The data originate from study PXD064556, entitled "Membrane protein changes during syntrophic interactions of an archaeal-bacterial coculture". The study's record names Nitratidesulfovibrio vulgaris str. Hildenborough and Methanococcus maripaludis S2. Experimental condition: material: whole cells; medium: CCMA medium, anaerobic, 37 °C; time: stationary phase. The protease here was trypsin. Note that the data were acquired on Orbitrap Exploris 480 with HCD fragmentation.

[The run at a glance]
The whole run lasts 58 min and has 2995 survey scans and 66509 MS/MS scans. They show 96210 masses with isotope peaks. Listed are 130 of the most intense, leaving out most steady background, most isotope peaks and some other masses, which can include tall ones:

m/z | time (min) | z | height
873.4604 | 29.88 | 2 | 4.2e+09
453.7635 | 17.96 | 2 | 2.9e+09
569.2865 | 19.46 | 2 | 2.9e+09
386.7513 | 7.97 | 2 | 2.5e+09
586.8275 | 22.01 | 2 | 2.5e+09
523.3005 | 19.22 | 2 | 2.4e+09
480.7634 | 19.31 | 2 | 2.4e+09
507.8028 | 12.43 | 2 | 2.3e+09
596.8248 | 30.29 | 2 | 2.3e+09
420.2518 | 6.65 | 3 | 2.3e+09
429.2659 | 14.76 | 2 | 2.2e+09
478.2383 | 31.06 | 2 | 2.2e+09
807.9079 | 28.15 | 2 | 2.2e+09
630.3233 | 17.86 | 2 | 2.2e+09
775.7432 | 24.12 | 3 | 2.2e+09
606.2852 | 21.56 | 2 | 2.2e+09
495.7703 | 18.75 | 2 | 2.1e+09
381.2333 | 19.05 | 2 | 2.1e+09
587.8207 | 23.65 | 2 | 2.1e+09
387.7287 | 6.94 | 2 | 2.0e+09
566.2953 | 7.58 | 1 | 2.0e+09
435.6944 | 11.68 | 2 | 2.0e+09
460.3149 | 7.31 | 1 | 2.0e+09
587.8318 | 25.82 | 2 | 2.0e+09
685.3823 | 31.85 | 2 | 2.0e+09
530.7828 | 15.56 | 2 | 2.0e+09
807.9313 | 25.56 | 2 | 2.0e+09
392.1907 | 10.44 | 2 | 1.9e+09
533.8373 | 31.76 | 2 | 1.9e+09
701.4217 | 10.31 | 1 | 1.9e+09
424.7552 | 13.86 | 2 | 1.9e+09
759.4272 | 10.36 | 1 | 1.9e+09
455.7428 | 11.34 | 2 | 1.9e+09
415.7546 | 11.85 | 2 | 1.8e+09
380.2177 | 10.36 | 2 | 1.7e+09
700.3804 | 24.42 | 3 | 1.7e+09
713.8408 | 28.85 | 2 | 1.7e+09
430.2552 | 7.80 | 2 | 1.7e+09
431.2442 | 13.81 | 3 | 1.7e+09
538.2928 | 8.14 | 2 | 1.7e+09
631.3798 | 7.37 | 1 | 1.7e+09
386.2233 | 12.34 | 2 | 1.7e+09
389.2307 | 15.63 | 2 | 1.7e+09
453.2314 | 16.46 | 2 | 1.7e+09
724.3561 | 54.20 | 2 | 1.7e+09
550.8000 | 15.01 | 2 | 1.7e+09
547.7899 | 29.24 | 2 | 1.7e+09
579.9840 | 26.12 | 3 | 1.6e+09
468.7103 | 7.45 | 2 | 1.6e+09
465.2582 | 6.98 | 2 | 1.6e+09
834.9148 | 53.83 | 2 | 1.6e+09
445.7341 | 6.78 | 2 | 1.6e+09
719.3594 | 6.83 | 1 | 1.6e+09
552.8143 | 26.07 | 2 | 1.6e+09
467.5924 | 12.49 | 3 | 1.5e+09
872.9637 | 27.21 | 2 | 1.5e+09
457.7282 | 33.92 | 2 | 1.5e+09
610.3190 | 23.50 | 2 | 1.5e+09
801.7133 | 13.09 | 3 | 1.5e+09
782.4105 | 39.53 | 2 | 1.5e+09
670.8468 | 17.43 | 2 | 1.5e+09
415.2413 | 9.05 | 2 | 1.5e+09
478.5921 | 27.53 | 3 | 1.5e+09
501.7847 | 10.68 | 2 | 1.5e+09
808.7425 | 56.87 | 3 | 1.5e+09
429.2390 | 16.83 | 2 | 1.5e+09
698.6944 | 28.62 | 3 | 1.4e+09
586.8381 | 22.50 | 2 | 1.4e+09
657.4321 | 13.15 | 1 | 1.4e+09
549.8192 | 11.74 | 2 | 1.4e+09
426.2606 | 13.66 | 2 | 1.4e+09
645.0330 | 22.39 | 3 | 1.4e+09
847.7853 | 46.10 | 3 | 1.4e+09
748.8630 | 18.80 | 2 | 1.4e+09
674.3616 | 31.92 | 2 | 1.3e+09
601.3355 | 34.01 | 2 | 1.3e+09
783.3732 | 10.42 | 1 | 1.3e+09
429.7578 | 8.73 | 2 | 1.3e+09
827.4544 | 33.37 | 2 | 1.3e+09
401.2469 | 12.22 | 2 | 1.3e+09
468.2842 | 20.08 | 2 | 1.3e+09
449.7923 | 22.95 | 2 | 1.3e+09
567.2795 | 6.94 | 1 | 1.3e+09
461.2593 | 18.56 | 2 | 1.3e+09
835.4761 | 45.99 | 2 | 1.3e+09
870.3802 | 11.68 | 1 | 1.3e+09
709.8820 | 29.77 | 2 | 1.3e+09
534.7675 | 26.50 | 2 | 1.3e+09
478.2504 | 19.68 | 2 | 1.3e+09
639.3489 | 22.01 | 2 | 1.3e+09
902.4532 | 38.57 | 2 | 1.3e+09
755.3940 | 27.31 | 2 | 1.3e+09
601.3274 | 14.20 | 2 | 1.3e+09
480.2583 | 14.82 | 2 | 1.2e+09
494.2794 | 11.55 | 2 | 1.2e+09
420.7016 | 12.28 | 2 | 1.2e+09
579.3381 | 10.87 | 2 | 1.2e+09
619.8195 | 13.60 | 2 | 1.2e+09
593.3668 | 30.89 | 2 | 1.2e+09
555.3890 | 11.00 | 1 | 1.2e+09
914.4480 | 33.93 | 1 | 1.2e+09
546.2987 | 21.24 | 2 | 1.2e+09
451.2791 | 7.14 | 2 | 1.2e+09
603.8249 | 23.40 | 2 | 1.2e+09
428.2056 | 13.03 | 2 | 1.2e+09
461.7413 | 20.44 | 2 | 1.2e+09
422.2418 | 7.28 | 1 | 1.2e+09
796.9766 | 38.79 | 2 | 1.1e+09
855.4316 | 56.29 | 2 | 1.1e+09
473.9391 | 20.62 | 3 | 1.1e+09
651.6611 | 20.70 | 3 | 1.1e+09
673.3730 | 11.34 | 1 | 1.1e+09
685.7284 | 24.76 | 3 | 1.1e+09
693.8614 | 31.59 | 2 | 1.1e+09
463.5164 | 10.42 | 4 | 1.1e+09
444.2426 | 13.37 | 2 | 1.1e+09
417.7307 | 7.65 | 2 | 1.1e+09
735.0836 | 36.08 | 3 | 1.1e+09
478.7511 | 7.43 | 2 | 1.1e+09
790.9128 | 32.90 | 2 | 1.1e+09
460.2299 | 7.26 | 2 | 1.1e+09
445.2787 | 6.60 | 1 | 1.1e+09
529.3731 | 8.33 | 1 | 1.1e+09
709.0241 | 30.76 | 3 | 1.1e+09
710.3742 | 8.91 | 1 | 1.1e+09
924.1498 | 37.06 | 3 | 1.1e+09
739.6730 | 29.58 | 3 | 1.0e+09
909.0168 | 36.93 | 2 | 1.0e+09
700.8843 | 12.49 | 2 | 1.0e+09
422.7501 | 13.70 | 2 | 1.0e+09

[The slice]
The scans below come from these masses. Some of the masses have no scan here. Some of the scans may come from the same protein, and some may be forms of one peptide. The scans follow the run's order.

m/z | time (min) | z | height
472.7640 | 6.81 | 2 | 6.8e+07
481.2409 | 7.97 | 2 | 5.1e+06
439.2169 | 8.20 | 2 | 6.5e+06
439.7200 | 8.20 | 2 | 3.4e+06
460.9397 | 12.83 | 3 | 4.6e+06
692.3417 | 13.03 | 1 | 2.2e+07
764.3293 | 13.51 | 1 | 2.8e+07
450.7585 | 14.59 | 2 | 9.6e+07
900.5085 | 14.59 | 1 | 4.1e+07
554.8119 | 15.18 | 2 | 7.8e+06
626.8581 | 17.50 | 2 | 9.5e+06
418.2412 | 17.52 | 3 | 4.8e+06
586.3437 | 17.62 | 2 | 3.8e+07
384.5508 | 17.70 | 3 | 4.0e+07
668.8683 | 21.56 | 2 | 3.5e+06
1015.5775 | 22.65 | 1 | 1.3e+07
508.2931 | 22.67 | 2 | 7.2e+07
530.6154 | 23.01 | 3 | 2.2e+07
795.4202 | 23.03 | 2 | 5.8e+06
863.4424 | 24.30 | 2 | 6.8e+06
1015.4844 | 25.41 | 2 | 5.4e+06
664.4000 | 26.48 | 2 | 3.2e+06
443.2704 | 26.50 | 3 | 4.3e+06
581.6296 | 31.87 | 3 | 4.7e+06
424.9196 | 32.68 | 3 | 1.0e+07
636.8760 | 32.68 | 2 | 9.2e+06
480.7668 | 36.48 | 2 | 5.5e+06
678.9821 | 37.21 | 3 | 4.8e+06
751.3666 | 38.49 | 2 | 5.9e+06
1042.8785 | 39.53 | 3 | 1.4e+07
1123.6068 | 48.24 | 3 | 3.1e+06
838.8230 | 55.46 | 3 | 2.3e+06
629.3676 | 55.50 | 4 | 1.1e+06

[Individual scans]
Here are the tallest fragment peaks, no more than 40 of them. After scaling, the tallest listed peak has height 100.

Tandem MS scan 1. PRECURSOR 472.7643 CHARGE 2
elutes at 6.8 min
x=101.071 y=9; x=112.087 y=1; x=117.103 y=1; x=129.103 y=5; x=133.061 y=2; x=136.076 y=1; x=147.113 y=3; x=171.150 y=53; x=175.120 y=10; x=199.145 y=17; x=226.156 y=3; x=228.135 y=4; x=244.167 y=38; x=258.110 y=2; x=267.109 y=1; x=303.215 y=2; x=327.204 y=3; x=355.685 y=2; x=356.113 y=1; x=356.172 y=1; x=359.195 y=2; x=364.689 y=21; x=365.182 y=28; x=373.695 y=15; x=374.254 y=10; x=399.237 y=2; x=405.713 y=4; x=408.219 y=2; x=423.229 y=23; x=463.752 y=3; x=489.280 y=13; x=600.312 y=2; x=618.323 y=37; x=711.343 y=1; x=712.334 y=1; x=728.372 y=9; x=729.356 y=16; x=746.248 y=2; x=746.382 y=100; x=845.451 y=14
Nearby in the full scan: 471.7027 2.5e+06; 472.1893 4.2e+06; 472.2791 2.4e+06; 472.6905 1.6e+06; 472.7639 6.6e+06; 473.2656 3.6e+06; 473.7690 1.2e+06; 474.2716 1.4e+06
Marked peaks: 101.071 -> imm Q, 112.087 -> imm R-17, 171.150 -> a(2), 175.120 -> y(1), 199.145 -> b(2), 228.135 -> int. VQ, 258.110 -> int. QE, 303.215 -> y(2), 327.204 -> b(3), 364.689 -> y(6)-18^2, 365.182 -> y(6)-17^2, 373.695 -> y(6)^2, 374.254 -> y(3), 423.229 -> y(7)^2, 489.280 -> y(4), 600.312 -> y(5)-18, 618.323 -> y(5), 728.372 -> y(6)-18, 729.356 -> y(6)-17, 746.382 -> y(6), 845.451 -> y(7)
Best hit: VVQEDAKR, probability 99%

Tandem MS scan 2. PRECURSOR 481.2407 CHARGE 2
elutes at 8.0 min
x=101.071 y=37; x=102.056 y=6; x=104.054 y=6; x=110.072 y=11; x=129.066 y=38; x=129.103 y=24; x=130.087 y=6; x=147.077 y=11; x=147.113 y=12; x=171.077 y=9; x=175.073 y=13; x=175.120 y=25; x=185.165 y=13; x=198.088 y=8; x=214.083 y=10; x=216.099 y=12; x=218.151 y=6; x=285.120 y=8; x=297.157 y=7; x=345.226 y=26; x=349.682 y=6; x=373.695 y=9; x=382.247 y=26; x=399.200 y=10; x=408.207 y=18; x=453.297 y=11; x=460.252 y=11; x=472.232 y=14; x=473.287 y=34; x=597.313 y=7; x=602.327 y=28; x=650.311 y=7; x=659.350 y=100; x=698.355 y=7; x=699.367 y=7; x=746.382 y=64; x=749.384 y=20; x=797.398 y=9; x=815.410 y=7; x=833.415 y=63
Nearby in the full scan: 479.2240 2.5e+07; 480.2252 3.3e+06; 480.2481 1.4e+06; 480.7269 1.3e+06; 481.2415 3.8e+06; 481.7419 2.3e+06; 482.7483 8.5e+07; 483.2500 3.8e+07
Marked peaks: 101.071 -> a(2), 102.056 -> imm E, 129.066 -> b(2), 147.077 -> int. SS-28, 175.073 -> int. SS, 175.120 -> y(1), 198.088 -> b(3)-18, 216.099 -> b(3), 285.120 -> b(4)-18, 345.226 -> y(3), 373.695 -> y(7)^2, 408.207 -> y(8)-18^2, 472.232 -> parent-18^2, 473.287 -> y(4), 602.327 -> y(5), 659.350 -> y(6), 746.382 -> y(7), 815.410 -> y(8)-18, 833.415 -> y(8)
Best hit: GASSGEQGLR, probability 99%

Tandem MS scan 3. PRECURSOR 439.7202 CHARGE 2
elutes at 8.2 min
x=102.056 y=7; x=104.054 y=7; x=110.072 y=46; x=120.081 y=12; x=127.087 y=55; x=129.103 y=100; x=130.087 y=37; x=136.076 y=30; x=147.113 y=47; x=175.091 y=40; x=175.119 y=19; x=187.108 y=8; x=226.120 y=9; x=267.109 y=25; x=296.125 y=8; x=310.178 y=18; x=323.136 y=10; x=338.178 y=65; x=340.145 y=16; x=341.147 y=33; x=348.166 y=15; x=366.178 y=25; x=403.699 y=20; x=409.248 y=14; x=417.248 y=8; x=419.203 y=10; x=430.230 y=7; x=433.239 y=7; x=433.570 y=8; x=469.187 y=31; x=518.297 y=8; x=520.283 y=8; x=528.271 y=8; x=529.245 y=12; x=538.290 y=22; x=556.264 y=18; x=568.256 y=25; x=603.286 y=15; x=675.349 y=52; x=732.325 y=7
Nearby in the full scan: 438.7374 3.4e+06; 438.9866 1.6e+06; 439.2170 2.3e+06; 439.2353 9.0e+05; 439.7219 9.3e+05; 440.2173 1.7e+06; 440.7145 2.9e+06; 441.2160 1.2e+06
Marked peaks: 102.056 -> imm E, 104.054 -> imm M, 110.072 -> imm H, 129.103 -> y(1)-18, 130.087 -> y(1)-17, 136.076 -> imm Y, 147.113 -> y(1), 175.091 -> a(2), 267.109 -> int. HE, 310.178 -> y(2), 338.178 -> y(5)^2, 340.145 -> b(3), 348.166 -> int. HEV-18, 366.178 -> int. HEV, 403.699 -> y(6)^2, 409.248 -> y(3), 469.187 -> b(4), 520.283 -> y(4)-18, 529.245 -> int. HEVY, 538.290 -> y(4), 568.256 -> b(5), 675.349 -> y(5)
Best hit: AMHEVYK via the M+1 peak, probability 99%

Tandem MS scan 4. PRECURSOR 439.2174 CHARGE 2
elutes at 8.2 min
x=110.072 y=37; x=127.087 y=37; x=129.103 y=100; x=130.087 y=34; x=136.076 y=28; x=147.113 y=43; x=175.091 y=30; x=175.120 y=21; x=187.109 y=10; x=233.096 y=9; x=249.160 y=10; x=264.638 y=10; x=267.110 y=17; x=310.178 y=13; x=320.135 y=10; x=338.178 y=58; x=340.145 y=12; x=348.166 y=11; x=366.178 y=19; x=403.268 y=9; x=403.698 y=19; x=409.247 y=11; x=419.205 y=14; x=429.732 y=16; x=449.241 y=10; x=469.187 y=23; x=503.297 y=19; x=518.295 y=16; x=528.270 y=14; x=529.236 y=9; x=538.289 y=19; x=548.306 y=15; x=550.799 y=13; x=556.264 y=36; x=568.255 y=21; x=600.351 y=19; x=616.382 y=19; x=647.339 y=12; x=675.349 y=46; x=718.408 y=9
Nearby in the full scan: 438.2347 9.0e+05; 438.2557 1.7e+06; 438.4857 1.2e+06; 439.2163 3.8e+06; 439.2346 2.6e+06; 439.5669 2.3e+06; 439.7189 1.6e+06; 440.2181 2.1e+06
Marked peaks: 110.072 -> imm H, 129.103 -> y(1)-18, 130.087 -> y(1)-17, 136.076 -> imm Y, 147.113 -> y(1), 175.091 -> a(2), 267.110 -> int. HE, 310.178 -> y(2), 338.178 -> y(5)^2, 340.145 -> b(3), 348.166 -> int. HEV-18, 366.178 -> int. HEV, 403.698 -> y(6)^2, 409.247 -> y(3), 469.187 -> b(4), 538.289 -> y(4), 568.255 -> b(5), 675.349 -> y(5)
Best hit: AMHEVYK, probability 99%

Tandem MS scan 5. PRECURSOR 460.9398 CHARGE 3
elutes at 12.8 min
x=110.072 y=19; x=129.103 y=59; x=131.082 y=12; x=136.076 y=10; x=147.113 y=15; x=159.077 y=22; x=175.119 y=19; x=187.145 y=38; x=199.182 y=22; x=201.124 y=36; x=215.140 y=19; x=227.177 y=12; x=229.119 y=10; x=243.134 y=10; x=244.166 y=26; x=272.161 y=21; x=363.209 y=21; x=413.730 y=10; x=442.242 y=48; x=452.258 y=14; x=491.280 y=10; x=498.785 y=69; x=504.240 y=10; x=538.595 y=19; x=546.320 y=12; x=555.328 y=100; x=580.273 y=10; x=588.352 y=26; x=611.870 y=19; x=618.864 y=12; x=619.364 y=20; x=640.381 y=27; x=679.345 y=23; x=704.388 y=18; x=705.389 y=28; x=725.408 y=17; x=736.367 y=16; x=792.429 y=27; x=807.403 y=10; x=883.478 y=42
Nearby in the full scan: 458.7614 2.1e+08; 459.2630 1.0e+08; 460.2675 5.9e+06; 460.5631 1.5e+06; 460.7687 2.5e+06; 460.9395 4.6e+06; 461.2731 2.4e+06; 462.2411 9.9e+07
Marked peaks: 110.072 -> imm H, 129.103 -> y(1)-18, 131.082 -> a(2), 147.113 -> y(1), 159.077 -> b(2), 199.182 -> int. IL-28, 201.124 -> int. EV-28, 227.177 -> int. IL, 229.119 -> int. EV, 244.166 -> a(3), 272.161 -> b(3), 363.209 -> y(6)^2, 413.730 -> y(7)^2, 442.242 -> y(8)^2, 498.785 -> y(9)^2, 546.320 -> y(10)-18^2, 555.328 -> y(10)^2, 588.352 -> y(5), 611.870 -> y(11)^2, 640.381 -> y(12)^2, 725.408 -> y(6), 883.478 -> y(8)
Best hit: TGILIGTHGEVRK, probability 99%

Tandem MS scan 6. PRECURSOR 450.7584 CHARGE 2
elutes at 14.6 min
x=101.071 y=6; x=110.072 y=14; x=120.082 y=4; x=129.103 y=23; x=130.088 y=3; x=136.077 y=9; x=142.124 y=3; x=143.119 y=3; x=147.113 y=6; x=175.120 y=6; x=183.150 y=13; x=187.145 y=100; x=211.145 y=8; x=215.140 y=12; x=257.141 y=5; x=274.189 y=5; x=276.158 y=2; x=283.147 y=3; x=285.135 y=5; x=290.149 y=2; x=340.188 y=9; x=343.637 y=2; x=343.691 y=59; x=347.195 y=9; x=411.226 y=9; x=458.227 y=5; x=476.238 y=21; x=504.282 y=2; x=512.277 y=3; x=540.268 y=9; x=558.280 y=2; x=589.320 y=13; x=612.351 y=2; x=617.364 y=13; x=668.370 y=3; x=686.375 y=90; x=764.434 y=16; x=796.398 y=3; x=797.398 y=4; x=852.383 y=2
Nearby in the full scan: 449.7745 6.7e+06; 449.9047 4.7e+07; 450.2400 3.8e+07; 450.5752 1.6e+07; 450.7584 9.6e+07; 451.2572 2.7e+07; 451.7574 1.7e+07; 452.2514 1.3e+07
Marked peaks: 129.103 -> y(1)-18, 130.088 -> y(1)-17, 147.113 -> y(1), 183.150 -> int. IP-28, 187.145 -> a(2), 211.145 -> int. IP, 215.140 -> b(2), 276.158 -> y(2), 340.188 -> int. PIE, 343.691 -> y(6)^2, 347.195 -> y(3), 411.226 -> int. PIEA, 458.227 -> y(4)-18, 476.238 -> y(4), 540.268 -> int. PIEAE, 589.320 -> y(5), 668.370 -> y(6)-18, 686.375 -> y(6)
Best hit: TIPIEAEK, probability 99%

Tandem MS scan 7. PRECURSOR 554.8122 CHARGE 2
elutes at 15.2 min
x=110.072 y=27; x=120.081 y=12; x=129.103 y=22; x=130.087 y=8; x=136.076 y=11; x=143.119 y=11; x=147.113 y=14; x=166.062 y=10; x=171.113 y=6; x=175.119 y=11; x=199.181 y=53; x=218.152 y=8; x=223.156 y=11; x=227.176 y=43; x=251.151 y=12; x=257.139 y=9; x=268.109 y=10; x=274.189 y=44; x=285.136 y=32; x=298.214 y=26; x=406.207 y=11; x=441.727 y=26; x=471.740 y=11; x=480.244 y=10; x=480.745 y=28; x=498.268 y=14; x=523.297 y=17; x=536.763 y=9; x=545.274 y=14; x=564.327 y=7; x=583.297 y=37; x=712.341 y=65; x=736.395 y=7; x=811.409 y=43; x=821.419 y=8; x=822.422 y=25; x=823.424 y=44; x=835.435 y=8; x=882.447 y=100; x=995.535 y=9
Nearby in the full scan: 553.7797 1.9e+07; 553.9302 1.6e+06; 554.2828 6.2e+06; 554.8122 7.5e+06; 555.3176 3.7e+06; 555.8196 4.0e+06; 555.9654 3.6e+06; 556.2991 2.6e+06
Marked peaks: 110.072 -> imm H, 143.119 -> int. AV-28, 171.113 -> int. AV, 175.119 -> y(1), 199.181 -> a(2), 227.176 -> b(2), 274.189 -> y(2), 298.214 -> b(3), 406.207 -> y(7)^2, 441.727 -> y(8)^2, 498.268 -> y(9)^2, 583.297 -> y(5), 712.341 -> y(6), 811.409 -> y(7), 835.435 -> b(8), 882.447 -> y(8), 995.535 -> y(9)
Best hit: LLAVEGHDVR, probability 99%

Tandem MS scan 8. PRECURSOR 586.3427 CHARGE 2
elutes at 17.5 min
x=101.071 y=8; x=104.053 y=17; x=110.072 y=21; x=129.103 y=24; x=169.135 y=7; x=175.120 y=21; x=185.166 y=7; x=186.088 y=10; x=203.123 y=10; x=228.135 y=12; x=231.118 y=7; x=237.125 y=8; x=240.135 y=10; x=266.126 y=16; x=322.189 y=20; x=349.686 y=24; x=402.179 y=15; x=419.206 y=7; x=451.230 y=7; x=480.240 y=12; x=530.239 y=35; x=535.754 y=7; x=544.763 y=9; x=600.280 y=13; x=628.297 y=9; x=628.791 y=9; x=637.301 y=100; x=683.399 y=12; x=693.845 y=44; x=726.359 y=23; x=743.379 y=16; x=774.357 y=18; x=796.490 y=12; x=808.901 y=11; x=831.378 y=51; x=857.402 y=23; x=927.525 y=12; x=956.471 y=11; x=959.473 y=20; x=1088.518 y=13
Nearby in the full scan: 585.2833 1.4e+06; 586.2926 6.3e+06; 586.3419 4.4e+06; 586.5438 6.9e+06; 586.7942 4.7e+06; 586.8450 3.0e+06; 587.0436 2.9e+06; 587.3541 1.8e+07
Marked peaks: 101.071 -> a(2), 104.053 -> imm M, 175.120 -> y(1), 228.135 -> b(3), 683.399 -> y(5)-17, 796.490 -> y(6)-17, 927.525 -> y(7)-17
Best hit: GAVMLQIQRR, probability 60%
Probably co-isolated: TYHQPVMVIGQEKGHGEEFR/4 at m/z 586.29, with 322.189 -> y(2), 402.179 -> b(3), 451.230 -> y(3), 530.239 -> b(4), 726.359 -> b(6), 774.357 -> y(6), 831.378 -> y(7), 857.402 -> b(7), 956.471 -> b(8), 959.473 -> y(8), 1088.518 -> y(9)

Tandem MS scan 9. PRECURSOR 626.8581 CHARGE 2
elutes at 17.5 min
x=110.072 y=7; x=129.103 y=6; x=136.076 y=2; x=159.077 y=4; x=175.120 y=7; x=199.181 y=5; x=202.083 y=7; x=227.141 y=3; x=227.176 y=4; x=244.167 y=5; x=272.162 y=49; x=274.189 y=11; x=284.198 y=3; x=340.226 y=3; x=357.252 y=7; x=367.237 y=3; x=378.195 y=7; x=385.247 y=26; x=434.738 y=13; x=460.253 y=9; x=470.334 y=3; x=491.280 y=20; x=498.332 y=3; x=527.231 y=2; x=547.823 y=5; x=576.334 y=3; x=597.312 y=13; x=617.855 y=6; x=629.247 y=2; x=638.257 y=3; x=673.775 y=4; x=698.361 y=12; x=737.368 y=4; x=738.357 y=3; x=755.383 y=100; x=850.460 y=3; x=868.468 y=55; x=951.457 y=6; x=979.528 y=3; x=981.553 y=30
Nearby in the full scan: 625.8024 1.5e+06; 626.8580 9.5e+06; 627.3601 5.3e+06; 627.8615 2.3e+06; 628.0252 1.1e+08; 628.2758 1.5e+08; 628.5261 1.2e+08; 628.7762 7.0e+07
Against scan 5, this peptide measures about 128.10 Da lighter. Shared peaks include that scan's b(2) and b(3). Shifted by that mass, divided by the ion's charge: that scan's y(5) to 460.253 (y(4) here), y(6) to 597.312 (y(5) here), y(8) to 755.383 (y(7) here), y(8)^2 to 378.195 (y(7)^2 here), y(9)^2 to 434.738 (y(8)^2 here).
Marked peaks: 110.072 -> imm H, 159.077 -> b(2), 175.120 -> y(1), 199.181 -> int. IL-28, 227.176 -> int. IL, 244.167 -> a(3), 272.162 -> b(3), 274.189 -> y(2), 284.198 -> int. GIL, 357.252 -> a(4), 367.237 -> b(4)-18, 378.195 -> y(7)^2, 385.247 -> b(4), 434.738 -> y(8)^2, 460.253 -> y(4), 470.334 -> a(5), 491.280 -> y(9)^2, 498.332 -> b(5), 547.823 -> y(10)^2, 576.334 -> y(11)^2, 597.312 -> y(5), 617.855 -> parent-18^2, 698.361 -> y(6), 737.368 -> y(7)-18, 738.357 -> y(7)-17, 755.383 -> y(7), 850.460 -> y(8)-18, 868.468 -> y(8), 979.528 -> b(10), 981.553 -> y(9)
Best hit: TGILIGTHGEVR, probability 99%

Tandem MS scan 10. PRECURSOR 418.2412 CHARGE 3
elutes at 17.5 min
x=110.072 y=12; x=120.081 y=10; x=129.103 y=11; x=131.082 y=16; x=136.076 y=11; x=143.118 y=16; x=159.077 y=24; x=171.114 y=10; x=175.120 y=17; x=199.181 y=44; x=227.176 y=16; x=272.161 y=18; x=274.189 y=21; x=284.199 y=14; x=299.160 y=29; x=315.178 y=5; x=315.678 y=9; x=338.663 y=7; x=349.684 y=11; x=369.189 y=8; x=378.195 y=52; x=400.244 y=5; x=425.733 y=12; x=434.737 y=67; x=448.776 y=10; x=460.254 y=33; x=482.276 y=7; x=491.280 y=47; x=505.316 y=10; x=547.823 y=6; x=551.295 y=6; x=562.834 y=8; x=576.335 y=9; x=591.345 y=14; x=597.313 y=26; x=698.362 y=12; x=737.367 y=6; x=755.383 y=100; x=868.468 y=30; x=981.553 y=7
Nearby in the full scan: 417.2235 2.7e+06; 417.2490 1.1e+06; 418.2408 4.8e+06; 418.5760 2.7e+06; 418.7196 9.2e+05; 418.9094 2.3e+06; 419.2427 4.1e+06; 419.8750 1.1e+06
The same neutral mass as scan 9, at another charge and at about the same time. Recurring here: scan 9's y(7), y(7)^2, y(8), y(8)^2, y(9), y(9)^2, y(10)^2 and y(11)^2.
Marked peaks: 110.072 -> imm H, 131.082 -> a(2), 143.118 -> int. GI-28, 159.077 -> b(2), 171.114 -> int. GI, 175.120 -> y(1), 199.181 -> int. IL-28, 227.176 -> int. IL, 272.161 -> b(3), 274.189 -> y(2), 284.199 -> int. GIL, 299.160 -> y(5)^2, 349.684 -> y(6)^2, 369.189 -> y(7)-18^2, 378.195 -> y(7)^2, 425.733 -> y(8)-18^2, 434.737 -> y(8)^2, 460.254 -> y(4), 482.276 -> y(9)-18^2, 491.280 -> y(9)^2, 547.823 -> y(10)^2, 576.335 -> y(11)^2, 597.313 -> y(5), 698.362 -> y(6), 737.367 -> y(7)-18, 755.383 -> y(7), 868.468 -> y(8), 981.553 -> y(9)
Best hit: TGILIGTHGEVR, probability 99%

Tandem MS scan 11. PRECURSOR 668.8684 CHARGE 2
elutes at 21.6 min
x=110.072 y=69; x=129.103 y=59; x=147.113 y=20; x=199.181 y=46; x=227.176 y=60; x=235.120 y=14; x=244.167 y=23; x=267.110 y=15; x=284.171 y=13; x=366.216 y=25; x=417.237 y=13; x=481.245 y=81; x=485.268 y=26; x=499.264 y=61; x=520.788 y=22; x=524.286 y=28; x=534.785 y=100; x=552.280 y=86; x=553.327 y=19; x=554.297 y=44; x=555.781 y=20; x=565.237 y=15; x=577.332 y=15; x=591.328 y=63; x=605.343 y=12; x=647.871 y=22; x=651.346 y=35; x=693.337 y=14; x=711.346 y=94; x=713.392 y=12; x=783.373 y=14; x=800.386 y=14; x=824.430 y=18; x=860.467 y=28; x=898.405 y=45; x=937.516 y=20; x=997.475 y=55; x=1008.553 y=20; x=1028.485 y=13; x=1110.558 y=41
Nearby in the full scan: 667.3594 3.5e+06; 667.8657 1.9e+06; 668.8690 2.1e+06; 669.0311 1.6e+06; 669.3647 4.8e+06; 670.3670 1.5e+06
Marked peaks: 110.072 -> imm H, 199.181 -> a(2), 227.176 -> b(2), 553.327 -> y(4), 555.781 -> y(9)^2, 783.373 -> y(6), 898.405 -> y(7), 997.475 -> y(8), 1110.558 -> y(9)
Best hit: ILIVDDDHQLR, probability 99%

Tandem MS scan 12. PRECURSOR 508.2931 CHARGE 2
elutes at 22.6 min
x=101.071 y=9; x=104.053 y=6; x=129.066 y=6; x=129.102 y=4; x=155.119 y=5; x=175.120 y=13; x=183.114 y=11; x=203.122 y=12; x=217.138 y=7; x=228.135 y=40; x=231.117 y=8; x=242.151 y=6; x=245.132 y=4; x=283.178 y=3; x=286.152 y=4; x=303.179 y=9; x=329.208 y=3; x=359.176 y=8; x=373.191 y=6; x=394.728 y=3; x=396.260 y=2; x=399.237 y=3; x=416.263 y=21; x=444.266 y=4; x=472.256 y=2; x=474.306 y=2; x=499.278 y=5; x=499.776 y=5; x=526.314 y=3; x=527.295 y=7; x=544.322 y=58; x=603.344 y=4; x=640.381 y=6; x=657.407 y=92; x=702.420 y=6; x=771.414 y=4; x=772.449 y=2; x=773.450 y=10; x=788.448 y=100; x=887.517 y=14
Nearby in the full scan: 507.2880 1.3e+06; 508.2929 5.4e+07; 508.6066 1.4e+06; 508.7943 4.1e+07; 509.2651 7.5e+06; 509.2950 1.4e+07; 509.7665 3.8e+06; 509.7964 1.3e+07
Marked peaks: 101.071 -> a(2), 104.053 -> imm M, 129.066 -> b(2), 175.120 -> y(1), 203.122 -> int. VM-28, 217.138 -> int. ML-28, 228.135 -> b(3), 231.117 -> int. VM, 242.151 -> int. LQ, 245.132 -> int. ML, 286.152 -> y(2)-17, 303.179 -> y(2), 329.208 -> y(5)^2, 359.176 -> b(4), 373.191 -> int. MLQ, 394.728 -> y(6)^2, 399.237 -> y(3)-17, 416.263 -> y(3), 444.266 -> y(7)^2, 472.256 -> b(5), 499.776 -> parent-17^2, 526.314 -> y(4)-18, 527.295 -> y(4)-17, 544.322 -> y(4), 640.381 -> y(5)-17, 657.407 -> y(5), 771.414 -> y(6)-17, 788.448 -> y(6), 887.517 -> y(7)
Best hit: GAVMLQIQR, probability 99%

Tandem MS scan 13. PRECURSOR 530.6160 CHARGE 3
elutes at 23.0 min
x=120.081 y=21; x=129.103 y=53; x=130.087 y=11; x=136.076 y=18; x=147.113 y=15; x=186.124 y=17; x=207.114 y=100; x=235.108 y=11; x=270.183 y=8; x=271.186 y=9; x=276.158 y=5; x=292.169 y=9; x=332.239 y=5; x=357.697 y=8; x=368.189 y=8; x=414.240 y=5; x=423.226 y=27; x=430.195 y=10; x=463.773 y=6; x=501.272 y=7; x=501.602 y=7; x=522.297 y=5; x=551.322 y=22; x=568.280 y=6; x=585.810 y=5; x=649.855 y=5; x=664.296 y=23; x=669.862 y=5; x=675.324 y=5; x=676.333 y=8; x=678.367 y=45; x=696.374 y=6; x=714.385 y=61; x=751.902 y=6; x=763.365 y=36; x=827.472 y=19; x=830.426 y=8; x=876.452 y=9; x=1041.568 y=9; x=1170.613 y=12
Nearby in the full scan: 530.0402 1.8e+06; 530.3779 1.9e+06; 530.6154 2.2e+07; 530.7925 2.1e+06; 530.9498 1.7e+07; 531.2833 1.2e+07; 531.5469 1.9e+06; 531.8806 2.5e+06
Marked peaks: 120.081 -> imm F, 129.103 -> y(1)-18, 130.087 -> y(1)-17, 136.076 -> imm Y, 147.113 -> y(1), 186.124 -> int. GK, 207.114 -> a(2), 235.108 -> b(2), 276.158 -> y(2), 292.169 -> int. YK, 357.697 -> y(5)^2, 414.240 -> y(6)^2, 423.226 -> y(3), 430.195 -> int. GKED, 463.773 -> y(7)^2, 501.602 -> y(12)^3, 551.322 -> y(4), 568.280 -> int. YKFE, 585.810 -> y(9)^2, 649.855 -> y(10)^2, 664.296 -> b(6), 669.862 -> y(11)-17^2, 678.367 -> y(11)^2, 696.374 -> y(5)-18, 714.385 -> y(5), 751.902 -> y(12)^2, 763.365 -> b(7), 827.472 -> y(6), 876.452 -> b(8), 1041.568 -> y(8), 1170.613 -> y(9)
Best hit: SFGKEDVIYKFEK, probability 99%

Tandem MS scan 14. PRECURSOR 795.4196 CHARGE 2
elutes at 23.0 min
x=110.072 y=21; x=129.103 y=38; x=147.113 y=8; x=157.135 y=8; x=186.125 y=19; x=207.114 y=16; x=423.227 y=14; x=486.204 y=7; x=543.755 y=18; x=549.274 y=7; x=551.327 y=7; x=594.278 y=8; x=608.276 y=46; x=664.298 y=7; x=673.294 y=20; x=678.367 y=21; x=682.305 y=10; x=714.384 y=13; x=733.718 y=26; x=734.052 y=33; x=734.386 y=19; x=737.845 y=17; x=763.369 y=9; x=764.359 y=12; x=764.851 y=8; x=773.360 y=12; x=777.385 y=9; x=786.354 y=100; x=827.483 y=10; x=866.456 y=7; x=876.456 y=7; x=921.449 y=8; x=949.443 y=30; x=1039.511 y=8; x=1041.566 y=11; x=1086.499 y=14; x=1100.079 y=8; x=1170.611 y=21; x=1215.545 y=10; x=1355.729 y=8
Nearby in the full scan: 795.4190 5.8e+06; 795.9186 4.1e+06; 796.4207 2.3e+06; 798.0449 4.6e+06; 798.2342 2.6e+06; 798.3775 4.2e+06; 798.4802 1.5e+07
The same neutral mass as scan 13, in a different charge state and at about the same time. Shared peaks include that scan's y(1), y(3), y(4), y(5), y(6), y(8), y(9) and y(11)^2.
Marked peaks: 129.103 -> y(1)-18, 147.113 -> y(1), 207.114 -> a(2), 423.227 -> y(3), 549.274 -> b(5), 551.327 -> y(4), 664.298 -> b(6), 678.367 -> y(11)^2, 714.384 -> y(5), 763.369 -> b(7), 827.483 -> y(6), 876.456 -> b(8), 1039.511 -> b(9), 1041.566 -> y(8), 1170.611 -> y(9), 1355.729 -> y(11)
Best hit: SFGKEDVIYKFEK, probability 99%

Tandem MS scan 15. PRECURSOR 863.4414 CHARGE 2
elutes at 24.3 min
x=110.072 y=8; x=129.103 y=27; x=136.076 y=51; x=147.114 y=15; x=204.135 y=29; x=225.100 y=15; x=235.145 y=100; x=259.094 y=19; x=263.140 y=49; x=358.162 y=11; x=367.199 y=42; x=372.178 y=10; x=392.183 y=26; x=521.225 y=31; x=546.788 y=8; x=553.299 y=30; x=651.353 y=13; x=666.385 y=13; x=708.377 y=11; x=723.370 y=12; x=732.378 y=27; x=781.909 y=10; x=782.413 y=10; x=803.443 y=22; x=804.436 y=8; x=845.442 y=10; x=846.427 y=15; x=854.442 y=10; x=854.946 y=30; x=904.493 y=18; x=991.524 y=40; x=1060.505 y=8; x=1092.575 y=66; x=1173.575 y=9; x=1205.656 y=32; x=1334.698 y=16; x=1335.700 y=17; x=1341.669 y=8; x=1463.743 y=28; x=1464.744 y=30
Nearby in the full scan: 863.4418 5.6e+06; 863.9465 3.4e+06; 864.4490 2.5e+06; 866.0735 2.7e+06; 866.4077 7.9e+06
Marked peaks: 110.072 -> imm H, 129.103 -> y(1)-18, 136.076 -> imm Y, 147.114 -> y(1), 204.135 -> y(2), 235.145 -> a(2), 259.094 -> int. EE, 263.140 -> b(2), 358.162 -> int. VEE, 367.199 -> y(3), 372.178 -> int. EEL, 392.183 -> b(3), 521.225 -> b(4), 546.788 -> y(10)^2, 553.299 -> y(5), 666.385 -> y(6), 723.370 -> y(13)-18^2, 732.378 -> y(13)^2, 781.909 -> y(14)^2, 782.413 -> y(14)^2 isotope, 803.443 -> y(7), 854.442 -> parent-18^2, 904.493 -> y(8), 991.524 -> y(9), 1060.505 -> b(9), 1092.575 -> y(10), 1173.575 -> b(10), 1205.656 -> y(11), 1334.698 -> y(12), 1335.700 -> y(12) isotope, 1341.669 -> b(12)-18, 1463.743 -> y(13), 1464.744 -> y(13) isotope
Best hit: YVEELTSTHISVYGK, probability 99%

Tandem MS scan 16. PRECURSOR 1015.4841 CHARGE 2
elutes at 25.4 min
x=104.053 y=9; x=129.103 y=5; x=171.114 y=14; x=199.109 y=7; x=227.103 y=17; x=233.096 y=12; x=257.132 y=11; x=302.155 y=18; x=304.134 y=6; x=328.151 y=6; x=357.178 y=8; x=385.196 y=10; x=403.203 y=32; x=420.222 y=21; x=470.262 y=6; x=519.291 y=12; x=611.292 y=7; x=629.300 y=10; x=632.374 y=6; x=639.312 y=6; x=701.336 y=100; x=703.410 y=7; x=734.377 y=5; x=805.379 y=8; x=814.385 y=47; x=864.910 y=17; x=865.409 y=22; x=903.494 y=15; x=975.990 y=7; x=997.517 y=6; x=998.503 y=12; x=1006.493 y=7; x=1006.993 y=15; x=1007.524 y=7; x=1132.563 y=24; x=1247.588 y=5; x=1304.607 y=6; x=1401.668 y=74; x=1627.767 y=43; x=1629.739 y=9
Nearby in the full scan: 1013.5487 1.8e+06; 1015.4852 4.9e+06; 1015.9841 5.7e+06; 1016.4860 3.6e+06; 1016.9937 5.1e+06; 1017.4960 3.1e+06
Marked peaks: 104.053 -> imm M, 171.114 -> b(2), 199.109 -> int. TP, 227.103 -> int. PE, 233.096 -> int. MT, 302.155 -> b(3), 304.134 -> int. AMT, 328.151 -> int. TPE, 385.196 -> b(4)-18, 403.203 -> b(4), 420.222 -> y(4), 519.291 -> y(5), 611.292 -> b(6)-18, 629.300 -> b(6), 632.374 -> y(6), 701.336 -> y(15)^2, 703.410 -> y(7), 805.379 -> y(17)-18^2, 814.385 -> y(17)^2, 864.910 -> y(18)^2, 865.409 -> y(18)^2 isotope, 903.494 -> y(9), 1132.563 -> y(12), 1247.588 -> y(13), 1304.607 -> y(14), 1401.668 -> y(15), 1627.767 -> y(17)
Best hit: VAMTPEPGDGGDAEALVGTSR, probability 99%

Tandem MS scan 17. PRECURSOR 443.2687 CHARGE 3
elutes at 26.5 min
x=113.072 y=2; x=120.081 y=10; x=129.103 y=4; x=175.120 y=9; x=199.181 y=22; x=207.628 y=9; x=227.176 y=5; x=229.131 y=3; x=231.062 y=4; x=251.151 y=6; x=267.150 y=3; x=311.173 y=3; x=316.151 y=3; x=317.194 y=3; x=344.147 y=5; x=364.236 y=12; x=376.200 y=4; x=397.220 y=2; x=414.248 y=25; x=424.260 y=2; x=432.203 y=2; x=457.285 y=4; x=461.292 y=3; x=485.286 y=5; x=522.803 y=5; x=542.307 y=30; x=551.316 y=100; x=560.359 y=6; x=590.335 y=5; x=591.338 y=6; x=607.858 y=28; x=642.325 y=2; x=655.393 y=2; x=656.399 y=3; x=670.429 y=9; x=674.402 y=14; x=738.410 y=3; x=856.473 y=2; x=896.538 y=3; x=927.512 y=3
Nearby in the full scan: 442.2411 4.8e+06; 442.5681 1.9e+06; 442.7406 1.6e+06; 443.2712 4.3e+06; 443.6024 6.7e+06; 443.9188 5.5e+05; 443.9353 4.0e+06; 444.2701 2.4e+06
Marked peaks: 175.120 -> y(1), 199.181 -> a(2), 227.176 -> b(2), 229.131 -> y(2)-17, 432.203 -> int. GMSR, 457.285 -> y(8)^2, 485.286 -> b(9)^2, 522.803 -> y(9)^2, 542.307 -> y(10)-18^2, 551.316 -> y(10)^2, 607.858 -> y(11)^2, 670.429 -> y(6), 856.473 -> b(8), 896.538 -> y(8)-17
Best hit: LLGMSRPTLLAR, probability 99%

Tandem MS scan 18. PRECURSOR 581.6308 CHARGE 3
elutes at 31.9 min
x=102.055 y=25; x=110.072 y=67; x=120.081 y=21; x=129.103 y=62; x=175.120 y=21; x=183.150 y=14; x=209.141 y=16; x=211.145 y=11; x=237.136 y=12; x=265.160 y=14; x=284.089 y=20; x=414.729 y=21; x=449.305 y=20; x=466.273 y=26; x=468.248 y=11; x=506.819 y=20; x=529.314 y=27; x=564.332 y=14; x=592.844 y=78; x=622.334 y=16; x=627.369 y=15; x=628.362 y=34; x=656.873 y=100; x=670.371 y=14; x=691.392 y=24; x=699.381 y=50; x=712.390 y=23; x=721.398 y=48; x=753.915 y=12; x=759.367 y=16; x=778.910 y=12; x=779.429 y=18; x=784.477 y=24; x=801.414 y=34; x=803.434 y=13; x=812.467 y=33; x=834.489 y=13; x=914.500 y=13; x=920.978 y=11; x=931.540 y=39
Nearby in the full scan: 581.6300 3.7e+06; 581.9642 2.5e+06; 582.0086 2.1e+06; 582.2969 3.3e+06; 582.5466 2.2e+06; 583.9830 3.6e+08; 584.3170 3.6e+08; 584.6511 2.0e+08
Marked peaks: 102.055 -> a(1), 175.120 -> y(1), 284.089 -> b(3)-18, 449.305 -> y(7)^2, 506.819 -> y(8)^2, 564.332 -> y(9)^2, 592.844 -> y(10)^2, 628.362 -> y(11)^2, 656.873 -> y(12)^2, 712.390 -> y(13)-18^2, 721.398 -> y(13)^2, 778.910 -> y(14)^2
Best hit: EGDEGAGDDLLQLVRR, probability 99%

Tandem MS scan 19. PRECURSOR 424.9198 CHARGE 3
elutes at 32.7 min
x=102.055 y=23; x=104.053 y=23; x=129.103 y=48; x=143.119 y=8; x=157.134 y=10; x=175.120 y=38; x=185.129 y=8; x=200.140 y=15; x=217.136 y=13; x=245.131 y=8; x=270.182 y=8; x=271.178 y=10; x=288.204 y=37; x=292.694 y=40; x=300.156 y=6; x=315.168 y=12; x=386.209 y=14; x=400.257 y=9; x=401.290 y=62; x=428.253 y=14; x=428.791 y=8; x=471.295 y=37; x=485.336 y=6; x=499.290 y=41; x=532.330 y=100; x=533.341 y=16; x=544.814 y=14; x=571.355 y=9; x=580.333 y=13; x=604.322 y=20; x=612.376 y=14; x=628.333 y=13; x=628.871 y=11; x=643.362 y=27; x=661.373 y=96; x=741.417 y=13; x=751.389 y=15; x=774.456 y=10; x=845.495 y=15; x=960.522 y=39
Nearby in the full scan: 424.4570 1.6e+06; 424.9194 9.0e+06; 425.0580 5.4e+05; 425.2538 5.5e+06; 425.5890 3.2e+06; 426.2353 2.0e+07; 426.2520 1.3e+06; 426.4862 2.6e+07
Marked peaks: 102.055 -> imm E, 104.053 -> imm M, 157.134 -> a(2), 175.120 -> y(1), 185.129 -> b(2), 200.140 -> int. AK, 245.131 -> int. ML, 271.178 -> y(2)-17, 288.204 -> y(2), 300.156 -> int. DAI, 315.168 -> int. AKD, 400.257 -> a(4), 401.290 -> y(3), 428.253 -> b(4), 471.295 -> a(5), 499.290 -> b(5), 532.330 -> y(4), 544.814 -> y(9)^2, 580.333 -> y(10)^2, 612.376 -> b(6), 643.362 -> y(5)-18, 661.373 -> y(5), 741.417 -> b(7), 774.456 -> y(6), 845.495 -> y(7), 960.522 -> y(8)
Best hit: IAKDAIEMLLR, probability 99%

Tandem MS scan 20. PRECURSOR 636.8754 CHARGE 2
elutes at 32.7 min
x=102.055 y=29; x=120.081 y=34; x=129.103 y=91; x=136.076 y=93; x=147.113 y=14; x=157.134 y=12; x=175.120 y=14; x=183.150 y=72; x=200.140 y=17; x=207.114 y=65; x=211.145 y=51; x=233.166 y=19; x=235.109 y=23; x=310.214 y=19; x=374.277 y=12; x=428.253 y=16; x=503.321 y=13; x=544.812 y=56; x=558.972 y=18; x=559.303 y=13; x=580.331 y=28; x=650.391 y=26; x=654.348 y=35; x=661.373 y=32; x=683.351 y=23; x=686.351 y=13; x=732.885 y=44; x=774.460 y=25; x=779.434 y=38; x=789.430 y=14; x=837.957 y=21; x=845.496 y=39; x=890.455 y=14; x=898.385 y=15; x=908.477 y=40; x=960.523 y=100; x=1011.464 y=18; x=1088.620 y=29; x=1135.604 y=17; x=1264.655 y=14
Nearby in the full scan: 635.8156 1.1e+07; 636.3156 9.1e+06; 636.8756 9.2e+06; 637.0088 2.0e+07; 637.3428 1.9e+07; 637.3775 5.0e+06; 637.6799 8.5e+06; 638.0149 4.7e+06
Same neutral mass as scan 19, in a different charge state and at about the same time. Recurring here: scan 19's b(4), y(1), y(5), y(6), y(7), y(8), y(9)^2 and y(10)^2.
Marked peaks: 102.055 -> imm E, 157.134 -> a(2), 175.120 -> y(1), 428.253 -> b(4), 544.812 -> y(9)^2, 580.331 -> y(10)^2, 661.373 -> y(5), 774.460 -> y(6), 845.496 -> y(7), 960.523 -> y(8), 1088.620 -> y(9)
Best hit: IAKDAIEMLLR, probability 99%
Probably co-isolated: YAPIVTENLEEFEKVK/3 at m/z 637.01, with 147.113 -> y(1), 235.109 -> b(2), 374.277 -> y(3), 503.321 -> y(4), 650.391 -> y(5), 779.434 -> y(6), 908.477 -> y(7), 1135.604 -> y(9), 1264.655 -> y(10)

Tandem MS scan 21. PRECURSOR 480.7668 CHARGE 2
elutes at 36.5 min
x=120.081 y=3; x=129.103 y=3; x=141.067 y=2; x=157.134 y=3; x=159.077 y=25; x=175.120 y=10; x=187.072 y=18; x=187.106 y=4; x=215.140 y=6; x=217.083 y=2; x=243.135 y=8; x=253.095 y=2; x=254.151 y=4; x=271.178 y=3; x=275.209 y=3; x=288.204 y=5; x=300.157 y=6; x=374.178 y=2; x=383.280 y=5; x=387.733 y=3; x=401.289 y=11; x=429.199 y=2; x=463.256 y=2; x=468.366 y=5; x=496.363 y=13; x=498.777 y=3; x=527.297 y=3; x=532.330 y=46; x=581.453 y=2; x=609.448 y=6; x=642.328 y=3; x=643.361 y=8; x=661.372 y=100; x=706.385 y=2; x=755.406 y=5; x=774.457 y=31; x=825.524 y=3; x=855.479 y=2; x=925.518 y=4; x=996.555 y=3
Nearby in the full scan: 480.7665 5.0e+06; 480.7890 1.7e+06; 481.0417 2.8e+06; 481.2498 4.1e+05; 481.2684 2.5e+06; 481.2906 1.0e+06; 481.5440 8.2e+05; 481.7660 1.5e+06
Against scan 20, the neutral mass is about 312.22 Da lighter. The peaks in common include scan 20's y(1), y(5) and y(6).
Marked peaks: 159.077 -> a(2), 175.120 -> y(1), 187.072 -> b(2), 215.140 -> int. IE-28, 243.135 -> int. IE, 271.178 -> y(2)-17, 288.204 -> y(2), 300.157 -> b(3), 374.178 -> int. IEM, 387.733 -> y(6)^2, 401.289 -> y(3), 429.199 -> b(4), 532.330 -> y(4), 643.361 -> y(5)-18, 661.372 -> y(5), 774.457 -> y(6)
Best hit: DAIEMLLR, probability 99%
Probably co-isolated: RLLLLTDVAGILDHDKK/4 at m/z 480.79, with 275.209 -> y(2), 383.280 -> b(3), 496.363 -> b(4), 527.297 -> y(4), 609.448 -> b(5), 642.328 -> y(5), 755.406 -> y(6), 825.524 -> b(7), 925.518 -> y(8), 996.555 -> y(9)

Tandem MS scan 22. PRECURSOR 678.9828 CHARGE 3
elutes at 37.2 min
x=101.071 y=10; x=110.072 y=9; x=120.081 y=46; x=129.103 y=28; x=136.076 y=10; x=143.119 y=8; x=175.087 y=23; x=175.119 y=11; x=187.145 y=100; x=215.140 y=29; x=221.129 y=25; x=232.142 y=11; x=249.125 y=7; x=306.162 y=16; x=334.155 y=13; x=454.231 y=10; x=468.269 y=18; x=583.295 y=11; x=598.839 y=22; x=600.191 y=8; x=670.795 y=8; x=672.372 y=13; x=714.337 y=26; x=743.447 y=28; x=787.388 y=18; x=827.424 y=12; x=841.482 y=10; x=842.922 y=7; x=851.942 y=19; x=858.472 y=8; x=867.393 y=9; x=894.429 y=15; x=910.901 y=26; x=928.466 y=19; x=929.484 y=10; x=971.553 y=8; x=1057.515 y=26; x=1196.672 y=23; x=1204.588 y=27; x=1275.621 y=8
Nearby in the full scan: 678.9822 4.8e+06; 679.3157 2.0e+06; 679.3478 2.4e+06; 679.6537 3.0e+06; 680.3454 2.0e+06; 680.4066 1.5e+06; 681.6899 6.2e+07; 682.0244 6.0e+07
Marked peaks: 110.072 -> imm H, 120.081 -> imm F, 175.119 -> y(1), 187.145 -> a(2), 215.140 -> b(2), 232.142 -> y(2), 468.269 -> y(4), 583.295 -> y(5), 714.337 -> y(6), 827.424 -> y(7), 867.393 -> y(16)^2, 910.901 -> y(17)^2, 928.466 -> y(8), 1057.515 -> y(9), 1204.588 -> y(10), 1275.621 -> y(11)
Best hit: TLSGGDDNAFETIMDHVGR, probability 99%

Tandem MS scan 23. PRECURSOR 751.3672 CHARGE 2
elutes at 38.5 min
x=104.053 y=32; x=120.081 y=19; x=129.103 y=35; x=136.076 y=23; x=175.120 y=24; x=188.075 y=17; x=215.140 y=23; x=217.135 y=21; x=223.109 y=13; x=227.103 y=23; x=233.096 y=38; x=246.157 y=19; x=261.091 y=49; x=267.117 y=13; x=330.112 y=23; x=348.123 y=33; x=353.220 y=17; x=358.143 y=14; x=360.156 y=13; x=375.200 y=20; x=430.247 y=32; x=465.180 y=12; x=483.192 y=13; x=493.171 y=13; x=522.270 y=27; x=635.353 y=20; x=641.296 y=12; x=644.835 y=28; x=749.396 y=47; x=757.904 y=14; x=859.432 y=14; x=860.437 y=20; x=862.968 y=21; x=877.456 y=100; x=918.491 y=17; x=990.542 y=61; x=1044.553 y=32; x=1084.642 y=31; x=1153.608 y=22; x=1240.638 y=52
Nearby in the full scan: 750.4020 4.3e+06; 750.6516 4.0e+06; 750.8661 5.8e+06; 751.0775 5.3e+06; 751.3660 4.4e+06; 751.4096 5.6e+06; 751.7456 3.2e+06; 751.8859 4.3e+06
Marked peaks: 104.053 -> imm M, 120.081 -> imm F, 136.076 -> imm Y, 175.120 -> y(1), 233.096 -> a(2), 261.091 -> b(2), 330.112 -> b(3)-18, 348.123 -> b(3), 375.200 -> y(3), 522.270 -> y(4), 635.353 -> y(5), 749.396 -> y(6), 860.437 -> y(7)-17, 877.456 -> y(7), 990.542 -> y(8), 1153.608 -> y(9), 1240.638 -> y(10)
Best hit: MESYIQNLFAER via the M+1 peak, probability 99%

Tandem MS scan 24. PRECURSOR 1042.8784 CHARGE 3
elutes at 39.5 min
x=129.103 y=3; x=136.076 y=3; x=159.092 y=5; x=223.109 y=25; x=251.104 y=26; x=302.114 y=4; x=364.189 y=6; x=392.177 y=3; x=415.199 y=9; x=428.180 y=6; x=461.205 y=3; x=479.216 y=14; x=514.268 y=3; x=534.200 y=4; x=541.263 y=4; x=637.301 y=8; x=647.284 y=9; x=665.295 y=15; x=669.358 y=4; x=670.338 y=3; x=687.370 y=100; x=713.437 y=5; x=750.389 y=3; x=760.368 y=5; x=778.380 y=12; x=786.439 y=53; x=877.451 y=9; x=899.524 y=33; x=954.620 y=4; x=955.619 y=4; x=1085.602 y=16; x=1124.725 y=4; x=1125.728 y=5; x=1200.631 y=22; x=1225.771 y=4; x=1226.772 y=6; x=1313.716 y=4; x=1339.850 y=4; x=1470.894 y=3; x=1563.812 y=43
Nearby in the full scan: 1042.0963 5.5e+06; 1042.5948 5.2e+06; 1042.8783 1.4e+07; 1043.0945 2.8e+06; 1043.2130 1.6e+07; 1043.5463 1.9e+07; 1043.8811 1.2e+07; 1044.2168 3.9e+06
Marked peaks: none made
Best hit: none found

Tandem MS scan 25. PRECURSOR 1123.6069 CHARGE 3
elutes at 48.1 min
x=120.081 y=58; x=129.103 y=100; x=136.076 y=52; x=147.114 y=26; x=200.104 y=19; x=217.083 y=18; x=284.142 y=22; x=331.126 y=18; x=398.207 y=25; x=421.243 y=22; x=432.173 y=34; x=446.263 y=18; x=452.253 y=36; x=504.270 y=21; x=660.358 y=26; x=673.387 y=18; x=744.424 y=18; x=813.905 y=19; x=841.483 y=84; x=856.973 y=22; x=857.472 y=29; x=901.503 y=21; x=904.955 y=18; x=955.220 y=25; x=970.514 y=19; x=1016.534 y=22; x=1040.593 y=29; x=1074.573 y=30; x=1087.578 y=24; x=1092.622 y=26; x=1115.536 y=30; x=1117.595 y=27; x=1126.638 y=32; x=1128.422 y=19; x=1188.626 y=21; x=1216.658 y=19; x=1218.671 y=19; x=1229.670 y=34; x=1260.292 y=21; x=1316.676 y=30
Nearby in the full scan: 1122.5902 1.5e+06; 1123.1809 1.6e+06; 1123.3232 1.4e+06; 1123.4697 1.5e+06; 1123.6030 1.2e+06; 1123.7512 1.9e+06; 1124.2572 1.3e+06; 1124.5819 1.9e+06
Marked peaks: none made
Best hit: unassigned

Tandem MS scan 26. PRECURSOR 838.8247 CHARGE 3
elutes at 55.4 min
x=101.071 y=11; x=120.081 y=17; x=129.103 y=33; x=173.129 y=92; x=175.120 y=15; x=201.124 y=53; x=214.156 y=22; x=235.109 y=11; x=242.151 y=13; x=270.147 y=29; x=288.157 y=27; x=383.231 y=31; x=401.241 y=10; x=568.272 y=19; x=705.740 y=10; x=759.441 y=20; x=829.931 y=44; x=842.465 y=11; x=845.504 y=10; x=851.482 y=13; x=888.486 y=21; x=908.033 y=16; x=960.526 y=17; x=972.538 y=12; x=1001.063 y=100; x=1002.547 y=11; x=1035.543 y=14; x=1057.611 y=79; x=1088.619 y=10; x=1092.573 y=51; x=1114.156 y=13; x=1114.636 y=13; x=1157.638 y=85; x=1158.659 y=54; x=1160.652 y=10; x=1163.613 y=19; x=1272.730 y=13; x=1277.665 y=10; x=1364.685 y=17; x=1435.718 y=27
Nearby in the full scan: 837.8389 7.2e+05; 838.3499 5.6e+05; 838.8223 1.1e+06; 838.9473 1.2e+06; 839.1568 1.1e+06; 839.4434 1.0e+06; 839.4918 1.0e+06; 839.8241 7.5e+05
Against scan 19, the neutral mass is about 1241.71 Da heavier. The peaks in common include that scan's y(1), y(7) and y(8).
Marked peaks: 173.129 -> a(2), 175.120 -> y(1), 201.124 -> b(2), 270.147 -> b(3)-18, 288.157 -> b(3), 383.231 -> b(4)-18, 401.241 -> b(4), 845.504 -> y(7), 851.482 -> y(15)^2, 908.033 -> y(16)^2, 960.526 -> y(8), 972.538 -> y(17)^2, 1001.063 -> y(18)^2, 1057.611 -> y(19)^2, 1088.619 -> y(9), 1114.156 -> y(20)^2, 1272.730 -> y(11)
Best hit: TVSIIGEIETAKIAKDAIEMLLR, probability 90%
Probably co-isolated: QIASNAGFEGSIVVER/2 at m/z 838.94, with 242.151 -> b(2), 759.441 -> y(7), 888.486 -> y(8), 1092.573 -> y(10), 1163.613 -> y(11), 1277.665 -> y(12), 1364.685 -> y(13), 1435.718 -> y(14)

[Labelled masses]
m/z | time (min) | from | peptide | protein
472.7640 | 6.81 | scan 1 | VVQEDAKR | Probable periplasmic serine endoprotease DegP-like (Q72C16)
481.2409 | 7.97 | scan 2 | GASSGEQGLR | DNA-binding transcriptional regulator NtrC (Q72FV3)
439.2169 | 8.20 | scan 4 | AMHEVYK | DNA-binding transcriptional regulator NtrC (Q72FV3)
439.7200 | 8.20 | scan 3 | AMHEVYK via the M+1 peak | DNA-binding transcriptional regulator NtrC (Q72FV3)
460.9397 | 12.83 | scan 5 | TGILIGTHGEVRK | K Homology domain-containing protein (Q6LZL9)
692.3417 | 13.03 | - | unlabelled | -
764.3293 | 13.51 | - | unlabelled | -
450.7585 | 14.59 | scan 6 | TIPIEAEK | Probable periplasmic serine endoprotease DegP-like (Q72C16)
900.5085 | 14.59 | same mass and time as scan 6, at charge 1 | TIPIEAEK | Probable periplasmic serine endoprotease DegP-like (Q72C16)
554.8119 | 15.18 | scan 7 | LLAVEGHDVR | DNA-binding transcriptional regulator NtrC (Q72FV3)
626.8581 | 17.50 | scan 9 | TGILIGTHGEVR | K Homology domain-containing protein (Q6LZL9)
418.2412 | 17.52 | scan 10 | TGILIGTHGEVR | K Homology domain-containing protein (Q6LZL9)
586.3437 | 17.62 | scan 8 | GAVMLQIQRR (uncertain) | Probable periplasmic serine endoprotease DegP-like (Q72C16), if the peptide is right
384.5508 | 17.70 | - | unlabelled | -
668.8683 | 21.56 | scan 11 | ILIVDDDHQLR | DNA-binding transcriptional regulator NtrC (Q72FV3)
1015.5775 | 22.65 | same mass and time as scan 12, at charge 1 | GAVMLQIQR | Probable periplasmic serine endoprotease DegP-like (Q72C16)
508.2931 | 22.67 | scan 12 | GAVMLQIQR | Probable periplasmic serine endoprotease DegP-like (Q72C16)
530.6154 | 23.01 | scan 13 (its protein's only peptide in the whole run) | SFGKEDVIYKFEK | dapL (rests on one peptide)
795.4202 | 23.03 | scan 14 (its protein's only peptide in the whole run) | SFGKEDVIYKFEK | dapL (rests on one peptide)
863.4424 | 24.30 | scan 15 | YVEELTSTHISVYGK | K Homology domain-containing protein (Q6LZL9)
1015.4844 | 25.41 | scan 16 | VAMTPEPGDGGDAEALVGTSR | DNA-binding transcriptional regulator NtrC (Q72FV3)
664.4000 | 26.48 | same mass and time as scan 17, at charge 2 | LLGMSRPTLLAR | DNA-binding transcriptional regulator NtrC (Q72FV3)
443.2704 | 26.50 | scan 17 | LLGMSRPTLLAR | DNA-binding transcriptional regulator NtrC (Q72FV3)
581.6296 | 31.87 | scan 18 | EGDEGAGDDLLQLVRR | DNA-binding transcriptional regulator NtrC (Q72FV3)
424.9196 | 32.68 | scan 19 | IAKDAIEMLLR | K Homology domain-containing protein (Q6LZL9)
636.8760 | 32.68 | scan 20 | IAKDAIEMLLR | K Homology domain-containing protein (Q6LZL9)
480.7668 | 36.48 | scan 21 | DAIEMLLR | K Homology domain-containing protein (Q6LZL9)
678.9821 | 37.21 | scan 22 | TLSGGDDNAFETIMDHVGR | DNA-binding transcriptional regulator NtrC (Q72FV3)
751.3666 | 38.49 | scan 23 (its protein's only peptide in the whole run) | MESYIQNLFAER via the M+1 peak | dapL (rests on one peptide)
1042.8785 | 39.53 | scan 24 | unlabelled | -
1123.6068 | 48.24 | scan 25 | unlabelled | -
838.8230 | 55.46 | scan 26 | TVSIIGEIETAKIAKDAIEMLLR | K Homology domain-containing protein (Q6LZL9)
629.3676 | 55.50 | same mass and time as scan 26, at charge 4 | TVSIIGEIETAKIAKDAIEMLLR | K Homology domain-containing protein (Q6LZL9)

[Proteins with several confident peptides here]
- Scans 1, 6 and 12: 3 peptides of Probable periplasmic serine endoprotease DegP-like (DVU_1468, Q72C16, Nitratidesulfovibrio vulgaris). These scans cover residues 450-457, 459-467 and 475-482 of its 482 residues. Scan 8 may belong here too.
- Scans 2, 3, 4, 7, 11, 16, 17, 18 and 22: 8 peptides of DNA-binding transcriptional regulator NtrC (DVU_0110, Q72FV3, Nitratidesulfovibrio vulgaris). These scans cover residues 4-14, 20-39, 127-154, 398-432 and 452-463 of its 476 residues.
- Scans 5, 9, 10, 15, 19, 20, 21 and 26: 6 peptides of K Homology domain-containing protein (MMP0605, Q6LZL9, Methanococcus maripaludis). These scans cover residues 15-27 and 120-157 of its 184 residues.
- Scans 13, 14 and 23: 2 peptides of LL-diaminopimelate aminotransferase (dapL, Q6LX26, Methanococcus maripaludis). These scans cover residues 1-12 and 17-29 of its 416 residues.